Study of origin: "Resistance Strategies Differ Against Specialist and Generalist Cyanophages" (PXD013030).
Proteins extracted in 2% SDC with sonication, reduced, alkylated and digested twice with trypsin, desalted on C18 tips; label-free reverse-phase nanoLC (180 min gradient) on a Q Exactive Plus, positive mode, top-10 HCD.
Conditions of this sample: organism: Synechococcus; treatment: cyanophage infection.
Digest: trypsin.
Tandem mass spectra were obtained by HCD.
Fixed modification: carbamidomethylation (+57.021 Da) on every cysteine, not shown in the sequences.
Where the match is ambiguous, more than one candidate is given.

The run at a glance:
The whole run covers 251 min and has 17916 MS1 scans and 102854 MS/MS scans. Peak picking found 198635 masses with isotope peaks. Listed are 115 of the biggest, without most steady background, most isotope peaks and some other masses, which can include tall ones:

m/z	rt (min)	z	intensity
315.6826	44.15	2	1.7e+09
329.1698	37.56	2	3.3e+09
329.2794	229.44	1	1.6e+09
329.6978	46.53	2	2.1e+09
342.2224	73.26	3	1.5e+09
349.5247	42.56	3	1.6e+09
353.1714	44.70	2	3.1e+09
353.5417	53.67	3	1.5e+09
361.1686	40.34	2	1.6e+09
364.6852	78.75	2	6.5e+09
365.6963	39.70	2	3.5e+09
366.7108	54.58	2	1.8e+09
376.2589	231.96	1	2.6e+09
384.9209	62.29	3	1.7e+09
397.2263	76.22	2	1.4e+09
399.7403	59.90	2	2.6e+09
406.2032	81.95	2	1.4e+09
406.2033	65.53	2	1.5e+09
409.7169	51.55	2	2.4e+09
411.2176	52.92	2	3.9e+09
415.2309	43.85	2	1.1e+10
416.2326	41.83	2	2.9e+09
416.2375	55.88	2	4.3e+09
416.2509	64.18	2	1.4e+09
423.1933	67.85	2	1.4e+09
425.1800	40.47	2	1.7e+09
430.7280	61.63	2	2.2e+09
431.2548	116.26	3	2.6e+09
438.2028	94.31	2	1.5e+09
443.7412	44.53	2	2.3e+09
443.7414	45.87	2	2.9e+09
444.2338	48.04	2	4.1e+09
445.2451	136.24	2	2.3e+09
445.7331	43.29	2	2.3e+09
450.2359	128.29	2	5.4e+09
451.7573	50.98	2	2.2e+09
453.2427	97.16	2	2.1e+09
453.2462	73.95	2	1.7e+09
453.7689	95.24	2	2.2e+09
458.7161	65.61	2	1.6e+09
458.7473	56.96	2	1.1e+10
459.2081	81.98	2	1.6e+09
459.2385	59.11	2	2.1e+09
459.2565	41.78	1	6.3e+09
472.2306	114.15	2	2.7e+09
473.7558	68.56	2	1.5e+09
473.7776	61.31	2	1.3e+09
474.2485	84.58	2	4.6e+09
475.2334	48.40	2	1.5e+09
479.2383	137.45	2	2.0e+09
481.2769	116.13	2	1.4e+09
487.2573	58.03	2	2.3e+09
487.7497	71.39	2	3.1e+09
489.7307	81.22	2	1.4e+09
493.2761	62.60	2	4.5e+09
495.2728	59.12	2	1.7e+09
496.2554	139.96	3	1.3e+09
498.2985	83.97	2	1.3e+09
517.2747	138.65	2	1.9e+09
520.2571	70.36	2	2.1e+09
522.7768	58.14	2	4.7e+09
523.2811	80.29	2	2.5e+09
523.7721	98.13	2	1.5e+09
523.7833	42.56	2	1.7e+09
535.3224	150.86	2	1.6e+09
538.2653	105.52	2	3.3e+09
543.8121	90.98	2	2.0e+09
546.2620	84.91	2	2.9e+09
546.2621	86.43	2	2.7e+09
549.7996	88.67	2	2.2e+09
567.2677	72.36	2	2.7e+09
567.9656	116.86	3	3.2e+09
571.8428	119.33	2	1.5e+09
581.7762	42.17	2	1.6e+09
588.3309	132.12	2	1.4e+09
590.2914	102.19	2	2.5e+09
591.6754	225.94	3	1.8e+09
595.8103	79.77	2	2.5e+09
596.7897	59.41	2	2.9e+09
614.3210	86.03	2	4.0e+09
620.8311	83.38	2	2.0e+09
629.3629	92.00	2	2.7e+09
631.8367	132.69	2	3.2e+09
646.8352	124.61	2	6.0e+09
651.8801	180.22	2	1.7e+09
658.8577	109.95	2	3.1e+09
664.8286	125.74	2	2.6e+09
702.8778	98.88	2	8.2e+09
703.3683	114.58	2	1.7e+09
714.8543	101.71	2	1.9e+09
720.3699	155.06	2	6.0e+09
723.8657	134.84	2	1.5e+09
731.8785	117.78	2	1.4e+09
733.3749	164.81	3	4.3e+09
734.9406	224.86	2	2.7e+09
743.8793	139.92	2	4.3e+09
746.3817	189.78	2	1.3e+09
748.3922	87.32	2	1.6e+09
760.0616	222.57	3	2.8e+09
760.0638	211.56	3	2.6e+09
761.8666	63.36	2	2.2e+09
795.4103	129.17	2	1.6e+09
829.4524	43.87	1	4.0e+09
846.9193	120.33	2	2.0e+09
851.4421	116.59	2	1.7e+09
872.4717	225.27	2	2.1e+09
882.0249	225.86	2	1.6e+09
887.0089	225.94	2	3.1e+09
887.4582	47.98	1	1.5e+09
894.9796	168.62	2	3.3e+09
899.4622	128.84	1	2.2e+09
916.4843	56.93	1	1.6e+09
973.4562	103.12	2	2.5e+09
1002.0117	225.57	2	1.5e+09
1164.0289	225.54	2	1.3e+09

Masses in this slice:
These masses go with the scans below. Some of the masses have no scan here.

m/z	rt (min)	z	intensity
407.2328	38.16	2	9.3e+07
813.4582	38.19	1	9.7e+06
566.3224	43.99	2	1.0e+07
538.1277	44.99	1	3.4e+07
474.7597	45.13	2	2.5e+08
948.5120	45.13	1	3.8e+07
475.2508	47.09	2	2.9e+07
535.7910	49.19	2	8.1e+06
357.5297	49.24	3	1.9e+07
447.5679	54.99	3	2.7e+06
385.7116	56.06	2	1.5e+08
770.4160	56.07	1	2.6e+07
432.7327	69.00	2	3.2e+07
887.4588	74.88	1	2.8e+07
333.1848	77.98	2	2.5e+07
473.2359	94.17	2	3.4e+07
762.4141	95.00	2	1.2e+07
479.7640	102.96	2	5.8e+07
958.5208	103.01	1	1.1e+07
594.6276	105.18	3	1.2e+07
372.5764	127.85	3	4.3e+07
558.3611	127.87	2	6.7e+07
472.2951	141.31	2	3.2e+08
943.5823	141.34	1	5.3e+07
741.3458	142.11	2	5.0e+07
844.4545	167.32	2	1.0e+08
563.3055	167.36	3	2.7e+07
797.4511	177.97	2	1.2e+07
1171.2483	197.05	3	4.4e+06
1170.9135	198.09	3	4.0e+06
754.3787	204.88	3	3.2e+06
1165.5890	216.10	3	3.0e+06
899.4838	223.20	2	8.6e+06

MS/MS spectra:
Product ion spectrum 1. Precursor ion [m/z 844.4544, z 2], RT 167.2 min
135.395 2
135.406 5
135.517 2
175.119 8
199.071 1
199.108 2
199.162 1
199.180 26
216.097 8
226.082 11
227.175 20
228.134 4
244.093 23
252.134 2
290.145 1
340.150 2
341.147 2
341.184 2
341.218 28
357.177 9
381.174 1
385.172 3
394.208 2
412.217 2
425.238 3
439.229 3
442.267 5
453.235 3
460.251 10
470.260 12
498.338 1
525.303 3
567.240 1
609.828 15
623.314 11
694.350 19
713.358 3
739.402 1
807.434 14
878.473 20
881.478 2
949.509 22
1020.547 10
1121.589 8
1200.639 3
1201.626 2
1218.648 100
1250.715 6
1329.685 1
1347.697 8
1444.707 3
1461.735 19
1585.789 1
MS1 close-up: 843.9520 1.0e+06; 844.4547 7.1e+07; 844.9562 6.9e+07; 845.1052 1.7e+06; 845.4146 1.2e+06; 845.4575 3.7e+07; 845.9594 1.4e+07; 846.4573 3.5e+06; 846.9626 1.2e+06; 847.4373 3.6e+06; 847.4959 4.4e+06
Fragment assignments: {"y1": 175.12, "internal PT": 199.11, "a2": 199.18, "internal NE-28": 216.10, "internal NE-18": 226.08, "b2": 227.18, "internal IN": 228.13, "internal NE": 244.09, "y2": 290.15, "internal NEP": 341.15, "internal PTAA": 341.18, "b3": 341.22, "internal INE": 357.18, "internal PTAAA": 412.22, "a4": 442.27, "b4-17": 453.24, "y4": 460.25, "b4": 470.26, "internal PTAAAL": 525.30, "y12^2": 609.83, "y5": 623.31, "y6": 694.35, "b7": 739.40, "y7": 807.43, "y8": 878.47, "b9": 881.48, "y9": 949.51, "y10": 1020.55, "y11": 1121.59, "y12-18": 1200.64, "y12-17": 1201.63, "y12": 1218.65, "y13-18": 1329.69, "y13": 1347.70, "y14-17": 1444.71, "y14": 1461.74}
Matches: {"IINEPTAAALAYGLDR": 0.99}

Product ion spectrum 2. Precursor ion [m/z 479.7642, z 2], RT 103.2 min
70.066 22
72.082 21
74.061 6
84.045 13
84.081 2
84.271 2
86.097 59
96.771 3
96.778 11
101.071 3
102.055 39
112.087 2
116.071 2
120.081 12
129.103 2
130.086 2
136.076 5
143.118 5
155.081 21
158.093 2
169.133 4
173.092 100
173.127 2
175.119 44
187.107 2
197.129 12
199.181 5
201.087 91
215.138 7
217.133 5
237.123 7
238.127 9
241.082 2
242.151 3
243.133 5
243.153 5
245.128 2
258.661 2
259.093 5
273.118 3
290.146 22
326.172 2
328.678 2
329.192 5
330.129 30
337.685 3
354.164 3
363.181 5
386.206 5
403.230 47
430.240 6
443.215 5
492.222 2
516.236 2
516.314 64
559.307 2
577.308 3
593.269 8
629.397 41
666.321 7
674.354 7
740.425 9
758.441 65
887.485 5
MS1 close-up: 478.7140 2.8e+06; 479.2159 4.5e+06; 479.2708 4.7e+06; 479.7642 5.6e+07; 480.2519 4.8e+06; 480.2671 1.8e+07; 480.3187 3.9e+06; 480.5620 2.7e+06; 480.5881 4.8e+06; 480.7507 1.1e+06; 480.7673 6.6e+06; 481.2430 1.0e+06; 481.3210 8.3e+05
Fragment assignments: {"imm E-18": 84.05, "imm L/I": 86.10, "imm E": 102.06, "imm R-17": 112.09, "y1-17": 158.09, "a2": 173.09, "y1": 175.12, "b2": 201.09, "internal EL-28": 215.14, "internal EE-18": 241.08, "internal EL": 243.13, "y4^2": 258.66, "internal EE": 259.09, "y2-17": 273.12, "y2": 290.15, "b3": 330.13, "y3-17": 386.21, "y3": 403.23, "b4": 443.22, "y4": 516.31, "y5": 629.40, "y6-18": 740.43, "y6": 758.44, "y7": 887.49}
Matches: {"AEELLIDR": 0.99}

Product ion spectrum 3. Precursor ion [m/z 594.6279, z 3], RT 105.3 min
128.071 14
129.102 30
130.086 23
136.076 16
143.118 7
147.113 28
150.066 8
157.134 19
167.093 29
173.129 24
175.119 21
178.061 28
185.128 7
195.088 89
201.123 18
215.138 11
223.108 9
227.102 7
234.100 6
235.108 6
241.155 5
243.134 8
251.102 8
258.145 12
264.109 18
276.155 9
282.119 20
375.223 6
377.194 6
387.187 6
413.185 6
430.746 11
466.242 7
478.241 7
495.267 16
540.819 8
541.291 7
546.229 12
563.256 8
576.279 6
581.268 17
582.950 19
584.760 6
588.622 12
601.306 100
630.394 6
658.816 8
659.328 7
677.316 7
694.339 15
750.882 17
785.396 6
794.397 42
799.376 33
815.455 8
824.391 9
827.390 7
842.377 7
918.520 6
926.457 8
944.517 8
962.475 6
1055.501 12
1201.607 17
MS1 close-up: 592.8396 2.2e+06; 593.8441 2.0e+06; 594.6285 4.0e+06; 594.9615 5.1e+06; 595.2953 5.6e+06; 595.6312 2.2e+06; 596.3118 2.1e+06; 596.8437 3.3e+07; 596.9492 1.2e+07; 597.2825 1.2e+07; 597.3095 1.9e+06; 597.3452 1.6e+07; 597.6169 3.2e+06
Fragment assignments: {"y1-18": 129.10, "y1-17": 130.09, "y1": 147.11, "internal LA-28": 157.13, "a2": 167.09, "internal SL-28": 173.13, "internal LA": 185.13, "b2": 195.09, "internal SL": 201.12, "y2-18": 258.15, "b3-18": 264.11, "y2": 276.16, "b3": 282.12, "b4-18": 377.19, "y3-18": 387.19, "b5": 466.24, "y8^2": 495.27, "b6": 581.27, "precursor-18^3": 588.62, "y10^2": 601.31, "y11^2": 658.82, "y12^2": 694.34, "y13^2": 750.88, "y14-18^2": 785.40, "y14^2": 794.40, "y10": 1201.61}
Matches: {"GHSLADPDE(+14.02)LR(+14.02)SAEEK": 0.35, "GHSLADPDELR(+14.02)SAE(+14.02)EK": 0.35, "GHSLADPD(+14.02)ELR(+14.02)SAEEK": 0.05, "GHSLADPDE(+14.02)LRSAE(+14.02)EK": 0.05}
These differ only in where the modification sits.

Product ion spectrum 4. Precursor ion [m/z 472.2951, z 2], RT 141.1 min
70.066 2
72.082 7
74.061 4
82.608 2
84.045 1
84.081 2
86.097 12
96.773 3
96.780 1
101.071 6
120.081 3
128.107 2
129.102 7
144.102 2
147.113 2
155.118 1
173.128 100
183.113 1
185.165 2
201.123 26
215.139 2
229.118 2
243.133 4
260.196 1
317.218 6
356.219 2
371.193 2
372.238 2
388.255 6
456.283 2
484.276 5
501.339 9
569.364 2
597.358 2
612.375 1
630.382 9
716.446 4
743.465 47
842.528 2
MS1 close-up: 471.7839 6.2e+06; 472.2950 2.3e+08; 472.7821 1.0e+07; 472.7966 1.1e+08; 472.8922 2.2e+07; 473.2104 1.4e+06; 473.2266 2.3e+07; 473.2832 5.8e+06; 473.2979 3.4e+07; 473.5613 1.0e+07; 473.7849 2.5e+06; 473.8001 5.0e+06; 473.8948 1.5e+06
Fragment assignments: {"imm V": 72.08, "a1": 74.06, "imm E-18": 84.05, "imm K-17": 84.08, "imm L/I": 86.10, "y1-18": 129.10, "y1": 147.11, "a2": 173.13, "b2-18": 183.11, "b2": 201.12, "internal LE-28": 215.14, "internal LE": 243.13, "y2": 260.20, "y3": 317.22, "internal LEL": 356.22, "internal ELAG": 371.19, "y7^2": 372.24, "y4": 388.26, "y5": 501.34, "y6-18": 612.38, "y6": 630.38, "y7": 743.47, "y8": 842.53}
Matches: {"TVLELAGIK": 0.99}

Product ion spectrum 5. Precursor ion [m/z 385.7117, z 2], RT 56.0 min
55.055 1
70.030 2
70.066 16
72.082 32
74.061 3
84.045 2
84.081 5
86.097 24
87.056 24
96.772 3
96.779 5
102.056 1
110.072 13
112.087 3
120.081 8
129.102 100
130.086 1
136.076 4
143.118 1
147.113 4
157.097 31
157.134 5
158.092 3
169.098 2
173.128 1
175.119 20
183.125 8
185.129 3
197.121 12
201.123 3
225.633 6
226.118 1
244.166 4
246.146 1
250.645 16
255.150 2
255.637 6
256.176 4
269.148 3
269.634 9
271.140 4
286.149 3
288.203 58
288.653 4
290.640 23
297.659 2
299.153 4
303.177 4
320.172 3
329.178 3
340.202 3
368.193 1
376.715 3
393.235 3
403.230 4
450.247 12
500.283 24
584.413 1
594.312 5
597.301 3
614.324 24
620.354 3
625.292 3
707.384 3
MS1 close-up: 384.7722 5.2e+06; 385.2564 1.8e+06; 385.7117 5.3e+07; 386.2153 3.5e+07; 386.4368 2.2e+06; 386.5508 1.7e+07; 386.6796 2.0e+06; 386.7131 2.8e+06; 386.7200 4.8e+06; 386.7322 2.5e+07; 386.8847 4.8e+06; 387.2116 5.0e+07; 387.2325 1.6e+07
Fragment assignments: {"imm P": 70.07, "imm V": 72.08, "imm L/I": 86.10, "imm N": 87.06, "imm R-17": 112.09, "a2": 129.10, "b2": 157.10, "y1-17": 158.09, "y1": 175.12, "y4^2": 250.65, "b3": 271.14, "y2": 288.20, "y5-17^2": 299.15, "b4": 368.19, "y3": 403.23, "y4": 500.28, "y5-17": 597.30, "y5": 614.32}
Matches: {"GVNPDIR": 0.95}

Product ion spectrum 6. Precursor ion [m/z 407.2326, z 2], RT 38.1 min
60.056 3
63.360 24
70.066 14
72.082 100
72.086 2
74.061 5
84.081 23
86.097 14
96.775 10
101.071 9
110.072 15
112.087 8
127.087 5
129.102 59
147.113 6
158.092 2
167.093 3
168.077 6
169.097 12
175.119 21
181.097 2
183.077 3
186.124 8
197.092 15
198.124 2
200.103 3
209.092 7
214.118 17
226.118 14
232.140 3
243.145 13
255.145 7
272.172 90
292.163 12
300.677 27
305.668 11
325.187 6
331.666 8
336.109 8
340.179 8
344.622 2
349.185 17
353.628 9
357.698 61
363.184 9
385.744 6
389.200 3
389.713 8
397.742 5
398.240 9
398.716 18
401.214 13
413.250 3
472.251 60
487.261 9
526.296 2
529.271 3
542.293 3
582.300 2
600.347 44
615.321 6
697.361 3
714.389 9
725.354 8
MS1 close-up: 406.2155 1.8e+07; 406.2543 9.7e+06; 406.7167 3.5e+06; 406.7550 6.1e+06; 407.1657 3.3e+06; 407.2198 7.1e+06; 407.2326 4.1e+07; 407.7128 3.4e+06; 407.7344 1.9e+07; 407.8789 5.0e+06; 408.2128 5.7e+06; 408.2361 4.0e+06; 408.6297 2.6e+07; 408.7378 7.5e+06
Fragment assignments: {"imm P": 70.07, "imm V": 72.08, "imm K-17": 84.08, "imm R-17": 112.09, "y1-17": 158.09, "y1": 175.12, "a2": 186.12, "b2-17": 197.09, "b4-18^2": 198.12, "b2": 214.12, "internal NK": 243.15, "y2-17": 255.15, "y2": 272.17, "y5-17^2": 292.16, "y5^2": 300.68, "b3-17": 325.19, "y6-17^2": 349.19, "y6^2": 357.70, "precursor-17^2": 398.72, "y3": 401.21, "b4": 413.25, "y4": 472.25, "b5": 542.29, "y5": 600.35, "y6-17": 697.36, "y6": 714.39}
Matches: {"VNKAEPR": 0.99}

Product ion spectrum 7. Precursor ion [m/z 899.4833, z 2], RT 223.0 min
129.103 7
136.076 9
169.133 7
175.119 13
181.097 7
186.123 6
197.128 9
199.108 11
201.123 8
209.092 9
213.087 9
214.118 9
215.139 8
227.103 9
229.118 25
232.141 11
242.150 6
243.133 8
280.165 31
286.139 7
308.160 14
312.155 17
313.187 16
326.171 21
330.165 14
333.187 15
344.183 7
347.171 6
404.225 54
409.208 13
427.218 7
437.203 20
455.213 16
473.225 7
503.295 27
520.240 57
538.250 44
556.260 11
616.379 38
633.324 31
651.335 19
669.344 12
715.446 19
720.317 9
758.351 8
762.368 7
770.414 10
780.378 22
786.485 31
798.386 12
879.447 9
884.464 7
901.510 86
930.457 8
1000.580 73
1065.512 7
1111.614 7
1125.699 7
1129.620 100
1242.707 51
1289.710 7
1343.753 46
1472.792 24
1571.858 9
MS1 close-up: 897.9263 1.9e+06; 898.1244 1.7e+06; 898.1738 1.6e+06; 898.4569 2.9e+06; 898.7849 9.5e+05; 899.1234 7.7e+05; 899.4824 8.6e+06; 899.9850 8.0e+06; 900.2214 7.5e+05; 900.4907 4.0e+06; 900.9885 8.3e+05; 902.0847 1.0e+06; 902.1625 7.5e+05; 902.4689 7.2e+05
Fragment assignments: {"internal PV-28": 169.13, "y1": 175.12, "internal PV": 197.13, "a2": 199.11, "internal VE-28": 201.12, "b2-18": 209.09, "internal TL": 215.14, "b2": 227.10, "internal VE": 229.12, "y2": 232.14, "internal LE": 243.13, "internal VDA": 286.14, "b3-18": 308.16, "internal VET-18": 312.16, "b3": 326.17, "internal VET": 330.17, "y3": 333.19, "internal ETL": 344.18, "y4": 404.23, "a4": 427.22, "b4-18": 437.20, "b4": 455.21, "internal ETLE": 473.23, "y5": 503.30, "b5-18": 538.25, "b5": 556.26, "y6": 616.38, "b6-18": 651.34, "b6": 669.34, "y7": 715.45, "b7-18": 780.38, "y8": 786.49, "b7": 798.39, "b8-18": 879.45, "y9": 901.51, "y10": 1000.58, "b10-18": 1065.51, "y11-18": 1111.61, "y11": 1129.62, "y12": 1242.71, "y13": 1343.75, "y14": 1472.79, "y15": 1571.86}
Matches: {"EPVETLEVDAVLVATGR": 0.99}

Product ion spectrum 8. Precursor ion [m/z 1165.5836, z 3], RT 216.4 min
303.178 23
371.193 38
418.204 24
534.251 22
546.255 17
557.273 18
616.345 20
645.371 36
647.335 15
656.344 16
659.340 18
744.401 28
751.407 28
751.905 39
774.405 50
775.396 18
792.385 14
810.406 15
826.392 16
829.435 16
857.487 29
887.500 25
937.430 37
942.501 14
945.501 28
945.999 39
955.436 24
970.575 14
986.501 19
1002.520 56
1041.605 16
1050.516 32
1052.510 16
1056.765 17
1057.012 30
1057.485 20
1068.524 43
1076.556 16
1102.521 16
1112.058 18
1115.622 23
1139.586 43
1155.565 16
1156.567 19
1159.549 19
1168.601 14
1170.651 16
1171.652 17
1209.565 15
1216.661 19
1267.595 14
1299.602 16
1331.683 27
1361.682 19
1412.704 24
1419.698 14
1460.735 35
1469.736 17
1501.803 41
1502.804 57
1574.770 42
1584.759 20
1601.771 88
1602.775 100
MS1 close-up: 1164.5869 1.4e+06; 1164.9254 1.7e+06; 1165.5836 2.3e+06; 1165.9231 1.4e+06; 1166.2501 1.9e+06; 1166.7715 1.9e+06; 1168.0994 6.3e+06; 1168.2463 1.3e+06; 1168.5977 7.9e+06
Fragment assignments: {"b4": 371.19, "b5": 557.27, "y7": 645.37, "b6": 656.34, "y8": 774.41, "b16-18^2": 829.44, "y9": 887.50, "y10": 1002.52, "y11": 1115.62, "precursor-17^3": 1159.55, "y12": 1216.66, "y13": 1331.68, "b13": 1361.68, "y27^2": 1419.70, "b14": 1460.74, "y15": 1574.77, "y30-18^2": 1602.78}
Matches: {"VGDVWVGSEHPVVVQSMINEDTLDIEGATAGIR isolated at M+1": 0.90}

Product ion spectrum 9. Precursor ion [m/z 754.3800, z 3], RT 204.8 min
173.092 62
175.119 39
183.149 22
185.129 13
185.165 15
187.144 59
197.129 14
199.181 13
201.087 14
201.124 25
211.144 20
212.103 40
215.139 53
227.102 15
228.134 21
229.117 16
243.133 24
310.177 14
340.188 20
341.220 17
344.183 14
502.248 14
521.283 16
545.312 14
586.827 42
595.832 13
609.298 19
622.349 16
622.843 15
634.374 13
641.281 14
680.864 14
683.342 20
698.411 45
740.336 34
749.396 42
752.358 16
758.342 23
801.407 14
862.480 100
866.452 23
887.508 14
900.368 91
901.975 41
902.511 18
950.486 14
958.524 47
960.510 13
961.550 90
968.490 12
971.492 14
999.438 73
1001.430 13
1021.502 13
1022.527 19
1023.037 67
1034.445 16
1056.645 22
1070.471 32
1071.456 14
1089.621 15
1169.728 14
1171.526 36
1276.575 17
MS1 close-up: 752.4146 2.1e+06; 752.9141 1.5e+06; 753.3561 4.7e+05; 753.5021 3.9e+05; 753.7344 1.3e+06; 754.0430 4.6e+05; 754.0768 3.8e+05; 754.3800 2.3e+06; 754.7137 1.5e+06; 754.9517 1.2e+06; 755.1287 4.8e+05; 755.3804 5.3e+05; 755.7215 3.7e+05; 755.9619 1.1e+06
Fragment assignments: {"y2": 310.18, "internal LVQ": 341.22, "b5": 521.28, "b10^2": 545.31, "b11-18^2": 586.83, "b11^2": 595.83, "y5": 609.30, "b12-18^2": 622.35, "b12-17^2": 622.84, "b6": 634.37, "y11-18^2": 641.28, "y6": 740.34, "b7": 749.40, "b8": 862.48, "y7": 900.37, "b9": 961.55, "y8": 999.44, "y9": 1070.47, "b10": 1089.62, "y10": 1171.53}
Matches: {"NGVHIIDLVQTAVCMNNAYK isolated at M+1": 0.99}

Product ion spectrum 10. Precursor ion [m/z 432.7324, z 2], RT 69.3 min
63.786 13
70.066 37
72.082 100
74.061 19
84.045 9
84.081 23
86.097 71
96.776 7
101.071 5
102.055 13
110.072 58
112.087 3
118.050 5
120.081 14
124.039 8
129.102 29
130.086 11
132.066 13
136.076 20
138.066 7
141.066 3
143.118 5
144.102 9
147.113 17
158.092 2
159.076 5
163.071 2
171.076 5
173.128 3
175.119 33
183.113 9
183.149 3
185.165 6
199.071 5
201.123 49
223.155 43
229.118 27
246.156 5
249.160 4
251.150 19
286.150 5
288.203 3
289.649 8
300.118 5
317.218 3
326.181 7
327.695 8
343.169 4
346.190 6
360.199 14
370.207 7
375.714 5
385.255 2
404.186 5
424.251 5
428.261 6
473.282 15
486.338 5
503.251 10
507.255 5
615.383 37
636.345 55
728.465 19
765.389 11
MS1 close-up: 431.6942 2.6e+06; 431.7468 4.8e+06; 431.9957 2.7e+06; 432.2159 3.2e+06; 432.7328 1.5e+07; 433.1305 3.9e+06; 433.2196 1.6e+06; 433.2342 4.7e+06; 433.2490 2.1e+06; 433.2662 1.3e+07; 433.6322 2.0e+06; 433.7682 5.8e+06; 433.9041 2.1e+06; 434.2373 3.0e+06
Fragment assignments: {"imm V": 72.08, "imm E-18": 84.05, "imm L/I": 86.10, "imm E": 102.06, "imm R-17": 112.09, "imm Y": 136.08, "y1-17": 158.09, "y1": 175.12, "a2": 201.12, "b2": 229.12, "y2": 246.16, "y3-17": 343.17, "y3": 360.20, "y4": 473.28, "y5": 636.35, "y6": 765.39}
Matches: {"VEYINAR": 0.99}

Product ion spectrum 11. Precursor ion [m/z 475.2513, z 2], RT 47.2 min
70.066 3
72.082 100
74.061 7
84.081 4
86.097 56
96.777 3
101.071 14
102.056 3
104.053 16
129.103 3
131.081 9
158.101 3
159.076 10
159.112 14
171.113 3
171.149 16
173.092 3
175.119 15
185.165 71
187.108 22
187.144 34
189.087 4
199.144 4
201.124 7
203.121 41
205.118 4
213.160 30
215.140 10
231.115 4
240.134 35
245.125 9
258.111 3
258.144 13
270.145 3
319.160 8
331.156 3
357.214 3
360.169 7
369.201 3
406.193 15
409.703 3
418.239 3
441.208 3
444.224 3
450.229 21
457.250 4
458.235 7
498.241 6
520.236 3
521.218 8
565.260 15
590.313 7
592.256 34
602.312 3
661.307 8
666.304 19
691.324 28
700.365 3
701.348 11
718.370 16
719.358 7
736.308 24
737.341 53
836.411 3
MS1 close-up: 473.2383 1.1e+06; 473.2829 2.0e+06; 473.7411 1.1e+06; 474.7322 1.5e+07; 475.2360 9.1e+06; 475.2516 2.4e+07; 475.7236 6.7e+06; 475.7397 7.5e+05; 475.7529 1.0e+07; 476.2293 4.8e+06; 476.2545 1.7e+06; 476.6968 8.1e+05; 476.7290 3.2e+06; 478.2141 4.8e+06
Fragment assignments: {"imm V": 72.08, "imm T": 74.06, "imm L/I": 86.10, "internal VA": 171.11, "internal AT": 173.09, "y1": 175.12, "a2": 185.17, "internal ST": 189.09, "b2": 213.16, "y2-17": 245.13, "y7-18^2": 360.17, "y8-18^2": 409.70, "y4": 450.23, "y5": 565.26, "y6": 666.30, "y7": 737.34, "y8": 836.41}
Matches: {"LVATN(+0.98)STSR": 0.99}

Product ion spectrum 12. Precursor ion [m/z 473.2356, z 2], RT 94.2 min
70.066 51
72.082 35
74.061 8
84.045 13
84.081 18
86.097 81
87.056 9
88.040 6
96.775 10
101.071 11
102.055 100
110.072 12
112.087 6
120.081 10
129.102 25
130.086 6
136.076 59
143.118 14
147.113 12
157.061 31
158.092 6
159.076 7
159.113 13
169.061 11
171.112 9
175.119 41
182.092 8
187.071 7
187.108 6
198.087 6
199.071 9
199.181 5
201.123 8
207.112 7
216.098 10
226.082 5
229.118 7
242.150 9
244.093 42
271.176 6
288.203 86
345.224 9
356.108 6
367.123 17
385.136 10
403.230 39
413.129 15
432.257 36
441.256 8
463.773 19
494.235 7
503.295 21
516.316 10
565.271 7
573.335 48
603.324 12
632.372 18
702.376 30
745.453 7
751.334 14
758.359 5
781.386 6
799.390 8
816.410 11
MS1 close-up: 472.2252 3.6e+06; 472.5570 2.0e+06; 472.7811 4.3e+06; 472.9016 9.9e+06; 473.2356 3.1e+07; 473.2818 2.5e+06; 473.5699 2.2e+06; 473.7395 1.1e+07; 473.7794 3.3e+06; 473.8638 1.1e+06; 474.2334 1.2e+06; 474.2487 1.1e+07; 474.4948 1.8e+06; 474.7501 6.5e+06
Fragment assignments: {"imm E-18": 84.05, "imm L/I": 86.10, "imm N": 87.06, "imm D": 88.04, "a1": 102.06, "imm R-17": 112.09, "internal GI-28": 143.12, "y1-17": 158.09, "internal EG-28": 159.08, "internal EG-18": 169.06, "internal GI": 171.11, "y1": 175.12, "internal EG": 187.07, "internal ID-28": 201.12, "a2": 216.10, "b2-18": 226.08, "internal ID": 229.12, "b2": 244.09, "y2-17": 271.18, "y2": 288.20, "b3-17": 356.11, "y3": 403.23, "b4-17": 413.13, "y4": 516.32, "y5": 573.34, "y6": 702.38, "y7-17": 799.39}
Matches: {"(+42.01)-SNEGIDLR": 0.85}

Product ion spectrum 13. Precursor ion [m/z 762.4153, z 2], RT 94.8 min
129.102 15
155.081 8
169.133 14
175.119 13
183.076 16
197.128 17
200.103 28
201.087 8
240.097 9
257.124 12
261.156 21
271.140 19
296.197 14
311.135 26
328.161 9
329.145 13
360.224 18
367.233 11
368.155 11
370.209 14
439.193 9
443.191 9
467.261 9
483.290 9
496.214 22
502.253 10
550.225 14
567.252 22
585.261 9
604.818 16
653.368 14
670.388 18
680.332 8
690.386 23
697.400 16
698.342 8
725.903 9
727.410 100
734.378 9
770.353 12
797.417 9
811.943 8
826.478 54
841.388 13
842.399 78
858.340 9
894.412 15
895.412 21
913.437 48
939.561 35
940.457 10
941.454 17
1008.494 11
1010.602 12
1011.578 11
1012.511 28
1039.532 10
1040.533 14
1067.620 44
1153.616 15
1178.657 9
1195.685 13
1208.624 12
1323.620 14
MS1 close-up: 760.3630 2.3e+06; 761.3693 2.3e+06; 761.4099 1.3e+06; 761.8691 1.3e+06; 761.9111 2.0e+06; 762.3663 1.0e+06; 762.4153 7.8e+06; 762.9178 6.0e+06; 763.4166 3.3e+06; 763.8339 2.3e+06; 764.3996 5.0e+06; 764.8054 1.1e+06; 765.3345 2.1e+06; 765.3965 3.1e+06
Fragment assignments: none
Matches: no peptide assigned

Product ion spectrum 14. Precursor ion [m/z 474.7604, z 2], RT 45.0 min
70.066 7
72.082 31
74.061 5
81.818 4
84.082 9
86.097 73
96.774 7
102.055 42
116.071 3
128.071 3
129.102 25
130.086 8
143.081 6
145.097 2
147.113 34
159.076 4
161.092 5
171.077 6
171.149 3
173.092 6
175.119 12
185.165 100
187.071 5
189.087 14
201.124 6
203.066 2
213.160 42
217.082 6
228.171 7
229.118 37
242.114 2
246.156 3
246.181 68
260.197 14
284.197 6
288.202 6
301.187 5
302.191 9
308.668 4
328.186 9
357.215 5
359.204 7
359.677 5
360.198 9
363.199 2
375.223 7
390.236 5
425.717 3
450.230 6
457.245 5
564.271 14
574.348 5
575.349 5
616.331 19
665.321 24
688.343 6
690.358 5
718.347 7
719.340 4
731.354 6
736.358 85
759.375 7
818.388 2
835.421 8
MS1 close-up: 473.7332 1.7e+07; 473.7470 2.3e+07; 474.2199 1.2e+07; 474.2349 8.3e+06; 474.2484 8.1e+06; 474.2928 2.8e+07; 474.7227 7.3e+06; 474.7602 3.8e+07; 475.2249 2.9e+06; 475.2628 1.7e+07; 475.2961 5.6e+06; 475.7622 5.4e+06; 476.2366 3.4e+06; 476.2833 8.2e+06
Against scan 11, this peptide measures about 0.98 Da lighter. Recurring here: that scan's b2, y1 and y4. Moved by the same mass: that scan's y5 to 564.27, y6 to 665.32, y7 to 736.36, y8 to 835.42.
Fragment assignments: {"imm V": 72.08, "imm T": 74.06, "imm L/I": 86.10, "internal AT-28": 145.10, "internal ST-28": 161.09, "internal ST-18": 171.08, "internal AT": 173.09, "y1": 175.12, "a2": 185.17, "internal ST": 189.09, "b2": 213.16, "b3": 284.20, "y7-18^2": 359.68, "y3": 363.20, "y4": 450.23, "y5": 564.27, "y6": 665.32, "y7-18": 718.35, "y7": 736.36, "y8": 835.42}
Matches: {"LVATNSTSR": 0.99}

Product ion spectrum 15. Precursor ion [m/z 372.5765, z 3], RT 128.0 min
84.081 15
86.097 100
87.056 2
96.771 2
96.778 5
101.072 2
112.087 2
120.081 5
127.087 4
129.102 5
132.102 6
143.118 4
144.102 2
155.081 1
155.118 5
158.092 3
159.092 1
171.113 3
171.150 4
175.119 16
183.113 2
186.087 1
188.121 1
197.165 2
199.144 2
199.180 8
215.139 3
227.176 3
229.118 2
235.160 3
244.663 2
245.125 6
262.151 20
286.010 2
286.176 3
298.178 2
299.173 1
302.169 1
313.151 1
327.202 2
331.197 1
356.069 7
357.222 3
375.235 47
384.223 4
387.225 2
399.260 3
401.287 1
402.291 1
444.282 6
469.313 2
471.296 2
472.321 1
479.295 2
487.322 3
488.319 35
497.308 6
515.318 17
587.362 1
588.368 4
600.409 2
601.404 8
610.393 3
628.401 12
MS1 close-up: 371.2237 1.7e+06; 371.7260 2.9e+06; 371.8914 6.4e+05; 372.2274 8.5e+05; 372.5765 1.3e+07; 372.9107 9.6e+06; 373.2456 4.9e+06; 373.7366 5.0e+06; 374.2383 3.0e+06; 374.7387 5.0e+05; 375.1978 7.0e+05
Fragment assignments: {"imm L/I": 86.10, "a1": 87.06, "imm R-17": 112.09, "y1-17": 158.09, "y1": 175.12, "y3^2": 188.12, "internal LI-28": 199.18, "internal TL": 215.14, "internal LI": 227.18, "y4^2": 244.66, "y2-17": 245.13, "y2": 262.15, "internal IAT": 286.18, "y3-18": 357.22, "y3": 375.24, "internal LIAT": 399.26, "y4-17": 471.30, "y4": 488.32, "y5": 601.40}
Matches: {"NLIATLLLSR isolated at M+2": 0.85, "N(+0.98)LIATLLLSR isolated at M+1": 0.05}
The 1 Da shift has two readings: isotope or deamidation.

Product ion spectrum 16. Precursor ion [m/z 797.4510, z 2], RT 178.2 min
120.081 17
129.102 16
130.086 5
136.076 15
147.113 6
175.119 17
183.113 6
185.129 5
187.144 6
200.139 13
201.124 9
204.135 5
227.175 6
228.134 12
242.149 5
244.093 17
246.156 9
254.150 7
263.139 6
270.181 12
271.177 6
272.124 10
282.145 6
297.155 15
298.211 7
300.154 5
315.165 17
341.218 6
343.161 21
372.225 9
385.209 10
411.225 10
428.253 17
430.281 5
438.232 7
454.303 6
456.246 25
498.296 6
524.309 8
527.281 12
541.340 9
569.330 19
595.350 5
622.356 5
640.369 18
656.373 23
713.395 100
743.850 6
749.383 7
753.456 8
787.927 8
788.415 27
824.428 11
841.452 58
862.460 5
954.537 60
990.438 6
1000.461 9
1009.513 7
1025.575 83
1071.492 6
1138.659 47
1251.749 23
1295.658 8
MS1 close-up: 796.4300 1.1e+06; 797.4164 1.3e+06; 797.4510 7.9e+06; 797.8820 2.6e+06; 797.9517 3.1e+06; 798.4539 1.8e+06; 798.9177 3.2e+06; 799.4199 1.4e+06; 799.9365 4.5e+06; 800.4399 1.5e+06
Fragment assignments: {"y1": 175.12, "internal LA": 185.13, "internal IL": 227.18, "internal LQ": 242.15, "y2": 246.16, "internal LLA": 298.21, "a4": 315.17, "b4": 343.16, "internal EALA": 385.21, "internal PEAL": 411.23, "a5": 428.25, "y4": 430.28, "b5-18": 438.23, "b5": 456.25, "b6": 569.33, "b7-18": 622.36, "b7": 640.37, "y6": 656.37, "y7": 713.40, "b8": 753.46, "y8-17": 824.43, "y8": 841.45, "y9": 954.54, "y10": 1025.58, "y11": 1138.66, "y12": 1251.75}
Matches: {"GDGILLALQGPEALAR": 0.99}

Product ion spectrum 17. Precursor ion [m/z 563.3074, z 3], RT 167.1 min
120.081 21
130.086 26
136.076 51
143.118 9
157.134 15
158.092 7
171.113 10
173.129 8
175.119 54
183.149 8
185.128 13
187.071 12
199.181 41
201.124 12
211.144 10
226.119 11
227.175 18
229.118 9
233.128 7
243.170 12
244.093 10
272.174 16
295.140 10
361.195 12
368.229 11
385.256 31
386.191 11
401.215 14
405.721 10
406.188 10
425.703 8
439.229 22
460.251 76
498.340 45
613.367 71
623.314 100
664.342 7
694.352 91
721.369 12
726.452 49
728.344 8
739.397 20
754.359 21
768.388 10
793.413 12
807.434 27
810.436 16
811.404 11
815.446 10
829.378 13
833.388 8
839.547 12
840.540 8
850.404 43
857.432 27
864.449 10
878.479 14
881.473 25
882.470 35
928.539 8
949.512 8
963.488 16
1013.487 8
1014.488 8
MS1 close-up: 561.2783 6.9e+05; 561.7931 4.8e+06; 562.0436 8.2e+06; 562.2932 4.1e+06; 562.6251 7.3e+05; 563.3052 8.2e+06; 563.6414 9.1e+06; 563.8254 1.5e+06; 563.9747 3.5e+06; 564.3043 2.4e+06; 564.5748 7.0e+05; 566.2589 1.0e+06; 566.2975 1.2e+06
Same neutral mass as scan 1, in a different charge state and at about the same time. Recurring here: scan 1's b9, y1, y4, y5, y6, y7, y8 and y9.
Fragment assignments: {"imm Y": 136.08, "internal GL-28": 143.12, "internal AL-28": 157.13, "y1-17": 158.09, "internal GL": 171.11, "y1": 175.12, "internal AL": 185.13, "a2": 199.18, "internal LD-28": 201.12, "b2": 227.18, "internal LD": 229.12, "internal NE": 244.09, "y4": 460.25, "y5": 623.31, "y6": 694.35, "b7": 739.40, "b8-17": 793.41, "y7": 807.43, "b8": 810.44, "b9-17": 864.45, "y8": 878.48, "b9": 881.47, "y9": 949.51}
Matches: {"IINEPTAAALAYGLDR": 0.99}

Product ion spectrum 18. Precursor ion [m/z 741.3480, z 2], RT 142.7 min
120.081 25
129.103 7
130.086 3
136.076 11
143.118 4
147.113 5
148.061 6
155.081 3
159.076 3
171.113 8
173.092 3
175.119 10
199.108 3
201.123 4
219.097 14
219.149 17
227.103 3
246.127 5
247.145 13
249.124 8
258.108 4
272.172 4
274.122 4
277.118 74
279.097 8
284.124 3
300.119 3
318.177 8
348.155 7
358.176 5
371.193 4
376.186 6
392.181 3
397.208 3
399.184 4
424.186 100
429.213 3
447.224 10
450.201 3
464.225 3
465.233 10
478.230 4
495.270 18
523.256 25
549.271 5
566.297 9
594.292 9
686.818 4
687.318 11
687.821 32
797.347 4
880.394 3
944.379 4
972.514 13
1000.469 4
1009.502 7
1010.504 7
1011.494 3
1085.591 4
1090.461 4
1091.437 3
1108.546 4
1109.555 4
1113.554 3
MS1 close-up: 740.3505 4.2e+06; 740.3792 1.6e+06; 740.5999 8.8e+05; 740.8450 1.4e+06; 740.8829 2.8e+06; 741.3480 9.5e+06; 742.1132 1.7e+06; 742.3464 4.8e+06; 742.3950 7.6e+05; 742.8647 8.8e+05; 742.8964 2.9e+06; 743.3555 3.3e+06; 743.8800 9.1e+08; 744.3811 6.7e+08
Fragment assignments: none
Matches: no confident match

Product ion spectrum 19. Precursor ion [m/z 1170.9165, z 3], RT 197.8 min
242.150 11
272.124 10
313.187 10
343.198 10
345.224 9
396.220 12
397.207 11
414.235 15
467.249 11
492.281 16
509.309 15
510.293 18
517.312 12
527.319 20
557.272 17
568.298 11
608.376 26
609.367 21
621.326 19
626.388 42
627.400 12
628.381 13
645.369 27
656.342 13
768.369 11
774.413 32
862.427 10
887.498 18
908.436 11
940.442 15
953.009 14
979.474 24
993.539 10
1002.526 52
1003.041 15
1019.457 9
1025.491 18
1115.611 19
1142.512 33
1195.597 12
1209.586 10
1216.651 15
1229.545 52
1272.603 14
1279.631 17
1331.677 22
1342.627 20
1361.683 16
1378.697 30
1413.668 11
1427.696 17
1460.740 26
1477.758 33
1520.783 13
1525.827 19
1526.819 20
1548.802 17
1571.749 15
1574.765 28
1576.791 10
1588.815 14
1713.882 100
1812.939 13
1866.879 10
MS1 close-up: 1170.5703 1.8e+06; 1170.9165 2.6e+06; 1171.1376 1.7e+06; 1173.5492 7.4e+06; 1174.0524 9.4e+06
Fragment assignments: {"internal AGI": 242.15, "b3": 272.12, "internal TAGI": 343.20, "y3": 345.22, "internal VVQS": 414.24, "y5": 517.31, "b5": 557.27, "y7": 645.37, "b6": 656.34, "y8": 774.41, "y9": 887.50, "y10": 1002.53, "y11": 1115.61, "y12": 1216.65, "y13": 1331.68, "b13": 1361.68, "y27^2": 1427.70, "b14": 1460.74, "y15": 1574.77, "b15": 1588.82}
Matches: {"VGDVWVGSEHPVVVQSM(+15.99)INEDTLDIEGATAGIR isolated at M+1": 0.99}

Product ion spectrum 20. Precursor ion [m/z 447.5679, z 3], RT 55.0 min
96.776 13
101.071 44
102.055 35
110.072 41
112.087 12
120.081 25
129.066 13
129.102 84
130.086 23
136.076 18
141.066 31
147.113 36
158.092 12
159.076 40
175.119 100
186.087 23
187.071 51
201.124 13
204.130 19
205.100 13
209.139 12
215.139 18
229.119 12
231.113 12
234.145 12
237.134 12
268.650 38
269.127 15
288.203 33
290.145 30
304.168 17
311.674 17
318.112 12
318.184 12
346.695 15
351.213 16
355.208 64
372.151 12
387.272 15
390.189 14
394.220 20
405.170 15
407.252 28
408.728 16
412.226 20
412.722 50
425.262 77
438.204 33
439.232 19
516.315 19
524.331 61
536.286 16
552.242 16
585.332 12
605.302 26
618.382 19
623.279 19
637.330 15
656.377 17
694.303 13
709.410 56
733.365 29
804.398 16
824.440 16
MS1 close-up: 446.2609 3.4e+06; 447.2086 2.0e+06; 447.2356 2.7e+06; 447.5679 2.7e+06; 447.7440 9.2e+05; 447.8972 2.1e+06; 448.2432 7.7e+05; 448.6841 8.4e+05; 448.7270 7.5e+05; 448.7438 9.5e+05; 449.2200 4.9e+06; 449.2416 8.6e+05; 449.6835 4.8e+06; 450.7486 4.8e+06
Fragment assignments: {"imm E": 102.06, "imm H": 110.07, "imm R-17": 112.09, "y1-17": 158.09, "y1": 175.12, "b3^2": 204.13, "b4^2": 268.65, "b5^2": 304.17, "y3": 387.27, "b3": 407.25, "y4": 516.32, "b4": 536.29, "y6": 733.37, "y7": 804.40}
Matches: {"RLHEAGCEIVR isolated at M+1": 0.98}

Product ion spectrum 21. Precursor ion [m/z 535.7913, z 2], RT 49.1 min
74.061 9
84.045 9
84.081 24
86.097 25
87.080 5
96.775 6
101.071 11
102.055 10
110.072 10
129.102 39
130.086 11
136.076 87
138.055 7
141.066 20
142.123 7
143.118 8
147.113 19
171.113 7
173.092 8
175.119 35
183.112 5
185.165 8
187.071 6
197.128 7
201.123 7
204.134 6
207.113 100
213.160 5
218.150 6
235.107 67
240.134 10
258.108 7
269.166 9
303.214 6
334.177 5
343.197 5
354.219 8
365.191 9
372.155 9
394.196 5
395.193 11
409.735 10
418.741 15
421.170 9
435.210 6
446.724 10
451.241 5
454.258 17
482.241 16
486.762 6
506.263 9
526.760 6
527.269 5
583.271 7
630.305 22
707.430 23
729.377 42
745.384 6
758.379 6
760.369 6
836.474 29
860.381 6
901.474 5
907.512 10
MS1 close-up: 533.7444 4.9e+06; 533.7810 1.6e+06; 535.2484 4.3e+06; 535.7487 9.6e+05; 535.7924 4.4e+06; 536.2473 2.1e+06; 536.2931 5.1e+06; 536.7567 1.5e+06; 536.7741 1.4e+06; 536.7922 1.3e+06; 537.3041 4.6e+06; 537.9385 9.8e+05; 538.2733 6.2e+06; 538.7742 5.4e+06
Fragment assignments: {"imm E-18": 84.05, "imm K-17": 84.08, "imm L/I": 86.10, "imm E": 102.06, "imm H": 110.07, "imm Y": 136.08, "internal GL-28": 143.12, "internal GL": 171.11, "y1": 175.12, "internal EG": 187.07, "a2": 207.11, "b2": 235.11, "internal AEG": 258.11, "y4^2": 269.17, "y2": 303.21, "y6^2": 354.22, "y7-18^2": 409.74, "y7^2": 418.74, "b4": 421.17, "y8^2": 454.26, "y6": 707.43, "y7": 836.47, "y8": 907.51}
Matches: {"YAEGLPHKR": 0.99}

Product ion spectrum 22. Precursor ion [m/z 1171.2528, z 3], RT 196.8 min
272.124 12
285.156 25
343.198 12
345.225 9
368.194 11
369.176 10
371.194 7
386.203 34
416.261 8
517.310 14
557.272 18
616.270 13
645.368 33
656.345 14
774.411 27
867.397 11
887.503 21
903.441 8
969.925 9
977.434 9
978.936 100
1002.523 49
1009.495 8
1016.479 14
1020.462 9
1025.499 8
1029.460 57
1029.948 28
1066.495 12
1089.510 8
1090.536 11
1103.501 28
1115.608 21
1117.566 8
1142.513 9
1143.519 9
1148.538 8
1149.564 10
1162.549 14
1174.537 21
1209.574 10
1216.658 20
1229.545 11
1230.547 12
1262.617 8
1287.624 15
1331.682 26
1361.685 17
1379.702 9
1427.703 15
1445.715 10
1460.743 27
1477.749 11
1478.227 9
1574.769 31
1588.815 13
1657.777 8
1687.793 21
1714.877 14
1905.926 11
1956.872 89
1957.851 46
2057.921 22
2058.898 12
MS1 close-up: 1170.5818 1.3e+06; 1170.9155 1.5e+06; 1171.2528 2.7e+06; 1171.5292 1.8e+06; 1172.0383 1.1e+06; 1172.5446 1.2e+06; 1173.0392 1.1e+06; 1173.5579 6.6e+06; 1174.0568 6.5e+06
Fragment assignments: {"b3": 272.12, "a4": 343.20, "y3": 345.23, "b4": 371.19, "y4": 416.26, "y5": 517.31, "b5": 557.27, "y7": 645.37, "b6": 656.35, "y8": 774.41, "y9": 887.50, "y10": 1002.52, "y19-18^2": 1016.48, "b19^2": 1025.50, "b10": 1066.50, "y11": 1115.61, "y12": 1216.66, "b12": 1262.62, "y13": 1331.68, "b13": 1361.69, "y27^2": 1427.70, "b14": 1460.74, "y15": 1574.77, "b15": 1588.82}
Matches: {"VGDVWVGSEHPVVVQSM(+15.99)INEDTLDIEGATAGIR isolated at M+2": 0.99}

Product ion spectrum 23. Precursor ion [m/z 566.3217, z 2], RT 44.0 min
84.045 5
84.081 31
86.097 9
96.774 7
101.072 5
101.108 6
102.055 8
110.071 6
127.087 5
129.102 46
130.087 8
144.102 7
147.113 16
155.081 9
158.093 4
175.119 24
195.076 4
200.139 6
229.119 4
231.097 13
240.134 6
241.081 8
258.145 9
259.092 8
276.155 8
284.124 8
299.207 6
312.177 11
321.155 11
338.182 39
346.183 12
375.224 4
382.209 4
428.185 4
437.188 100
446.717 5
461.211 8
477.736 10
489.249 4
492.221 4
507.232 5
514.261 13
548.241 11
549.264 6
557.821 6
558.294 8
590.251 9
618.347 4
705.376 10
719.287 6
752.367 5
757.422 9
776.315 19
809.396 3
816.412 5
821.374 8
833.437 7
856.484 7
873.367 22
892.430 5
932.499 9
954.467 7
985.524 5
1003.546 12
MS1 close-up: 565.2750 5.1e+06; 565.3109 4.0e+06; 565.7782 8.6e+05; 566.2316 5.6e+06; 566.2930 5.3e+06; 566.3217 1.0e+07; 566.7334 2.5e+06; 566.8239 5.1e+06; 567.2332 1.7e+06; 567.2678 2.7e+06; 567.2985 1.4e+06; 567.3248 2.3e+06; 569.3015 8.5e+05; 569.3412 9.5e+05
Fragment assignments: {"imm E-18": 84.05, "imm K-17": 84.08, "imm Q": 101.07, "a1": 101.11, "imm E": 102.06, "y1-18": 129.10, "y1-17": 130.09, "y1": 147.11, "b2": 200.14, "y2-18": 258.15, "y2": 276.16, "b3": 299.21, "y3": 375.22, "y6": 618.35, "y7": 705.38, "b8": 757.42, "y8-17": 816.41, "y8": 833.44, "b9": 856.48, "y9": 932.50, "b10": 985.52, "y10": 1003.55}
Matches: {"KAVQSGSVVEK": 0.99}

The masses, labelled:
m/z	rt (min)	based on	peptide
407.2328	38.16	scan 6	VNKAEPR
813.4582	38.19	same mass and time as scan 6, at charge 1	VNKAEPR
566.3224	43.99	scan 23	KAVQSGSVVEK
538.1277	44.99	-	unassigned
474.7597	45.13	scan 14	LVATNSTSR
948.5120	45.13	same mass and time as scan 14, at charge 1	LVATNSTSR
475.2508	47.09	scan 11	LVATN(+0.98)STSR
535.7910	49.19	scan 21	YAEGLPHKR
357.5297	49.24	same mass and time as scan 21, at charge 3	YAEGLPHKR
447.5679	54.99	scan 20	RLHEAGCEIVR isolated at M+1
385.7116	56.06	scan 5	GVNPDIR
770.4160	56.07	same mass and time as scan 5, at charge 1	GVNPDIR
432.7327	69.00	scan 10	VEYINAR
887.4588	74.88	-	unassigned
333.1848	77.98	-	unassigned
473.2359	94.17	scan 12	(+42.01)-SNEGIDLR
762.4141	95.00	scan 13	unassigned
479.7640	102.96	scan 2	AEELLIDR
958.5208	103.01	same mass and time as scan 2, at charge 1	AEELLIDR
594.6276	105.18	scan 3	GHSLADPDE(+14.02)LR(+14.02)SAEEK (only a guess)
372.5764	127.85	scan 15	NLIATLLLSR isolated at M+2
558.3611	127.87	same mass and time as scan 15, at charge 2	NLIATLLLSR isolated at M+2
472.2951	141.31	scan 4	TVLELAGIK
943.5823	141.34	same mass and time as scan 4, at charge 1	TVLELAGIK
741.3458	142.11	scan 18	unassigned
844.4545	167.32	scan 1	IINEPTAAALAYGLDR
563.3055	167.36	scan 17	IINEPTAAALAYGLDR
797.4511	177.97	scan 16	GDGILLALQGPEALAR
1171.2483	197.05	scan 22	VGDVWVGSEHPVVVQSM(+15.99)INEDTLDIEGATAGIR isolated at M+2
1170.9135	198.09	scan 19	VGDVWVGSEHPVVVQSM(+15.99)INEDTLDIEGATAGIR isolated at M+1
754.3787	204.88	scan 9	NGVHIIDLVQTAVCMNNAYK isolated at M+1
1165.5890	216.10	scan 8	VGDVWVGSEHPVVVQSMINEDTLDIEGATAGIR isolated at M+1
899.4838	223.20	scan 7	EPVETLEVDAVLVATGR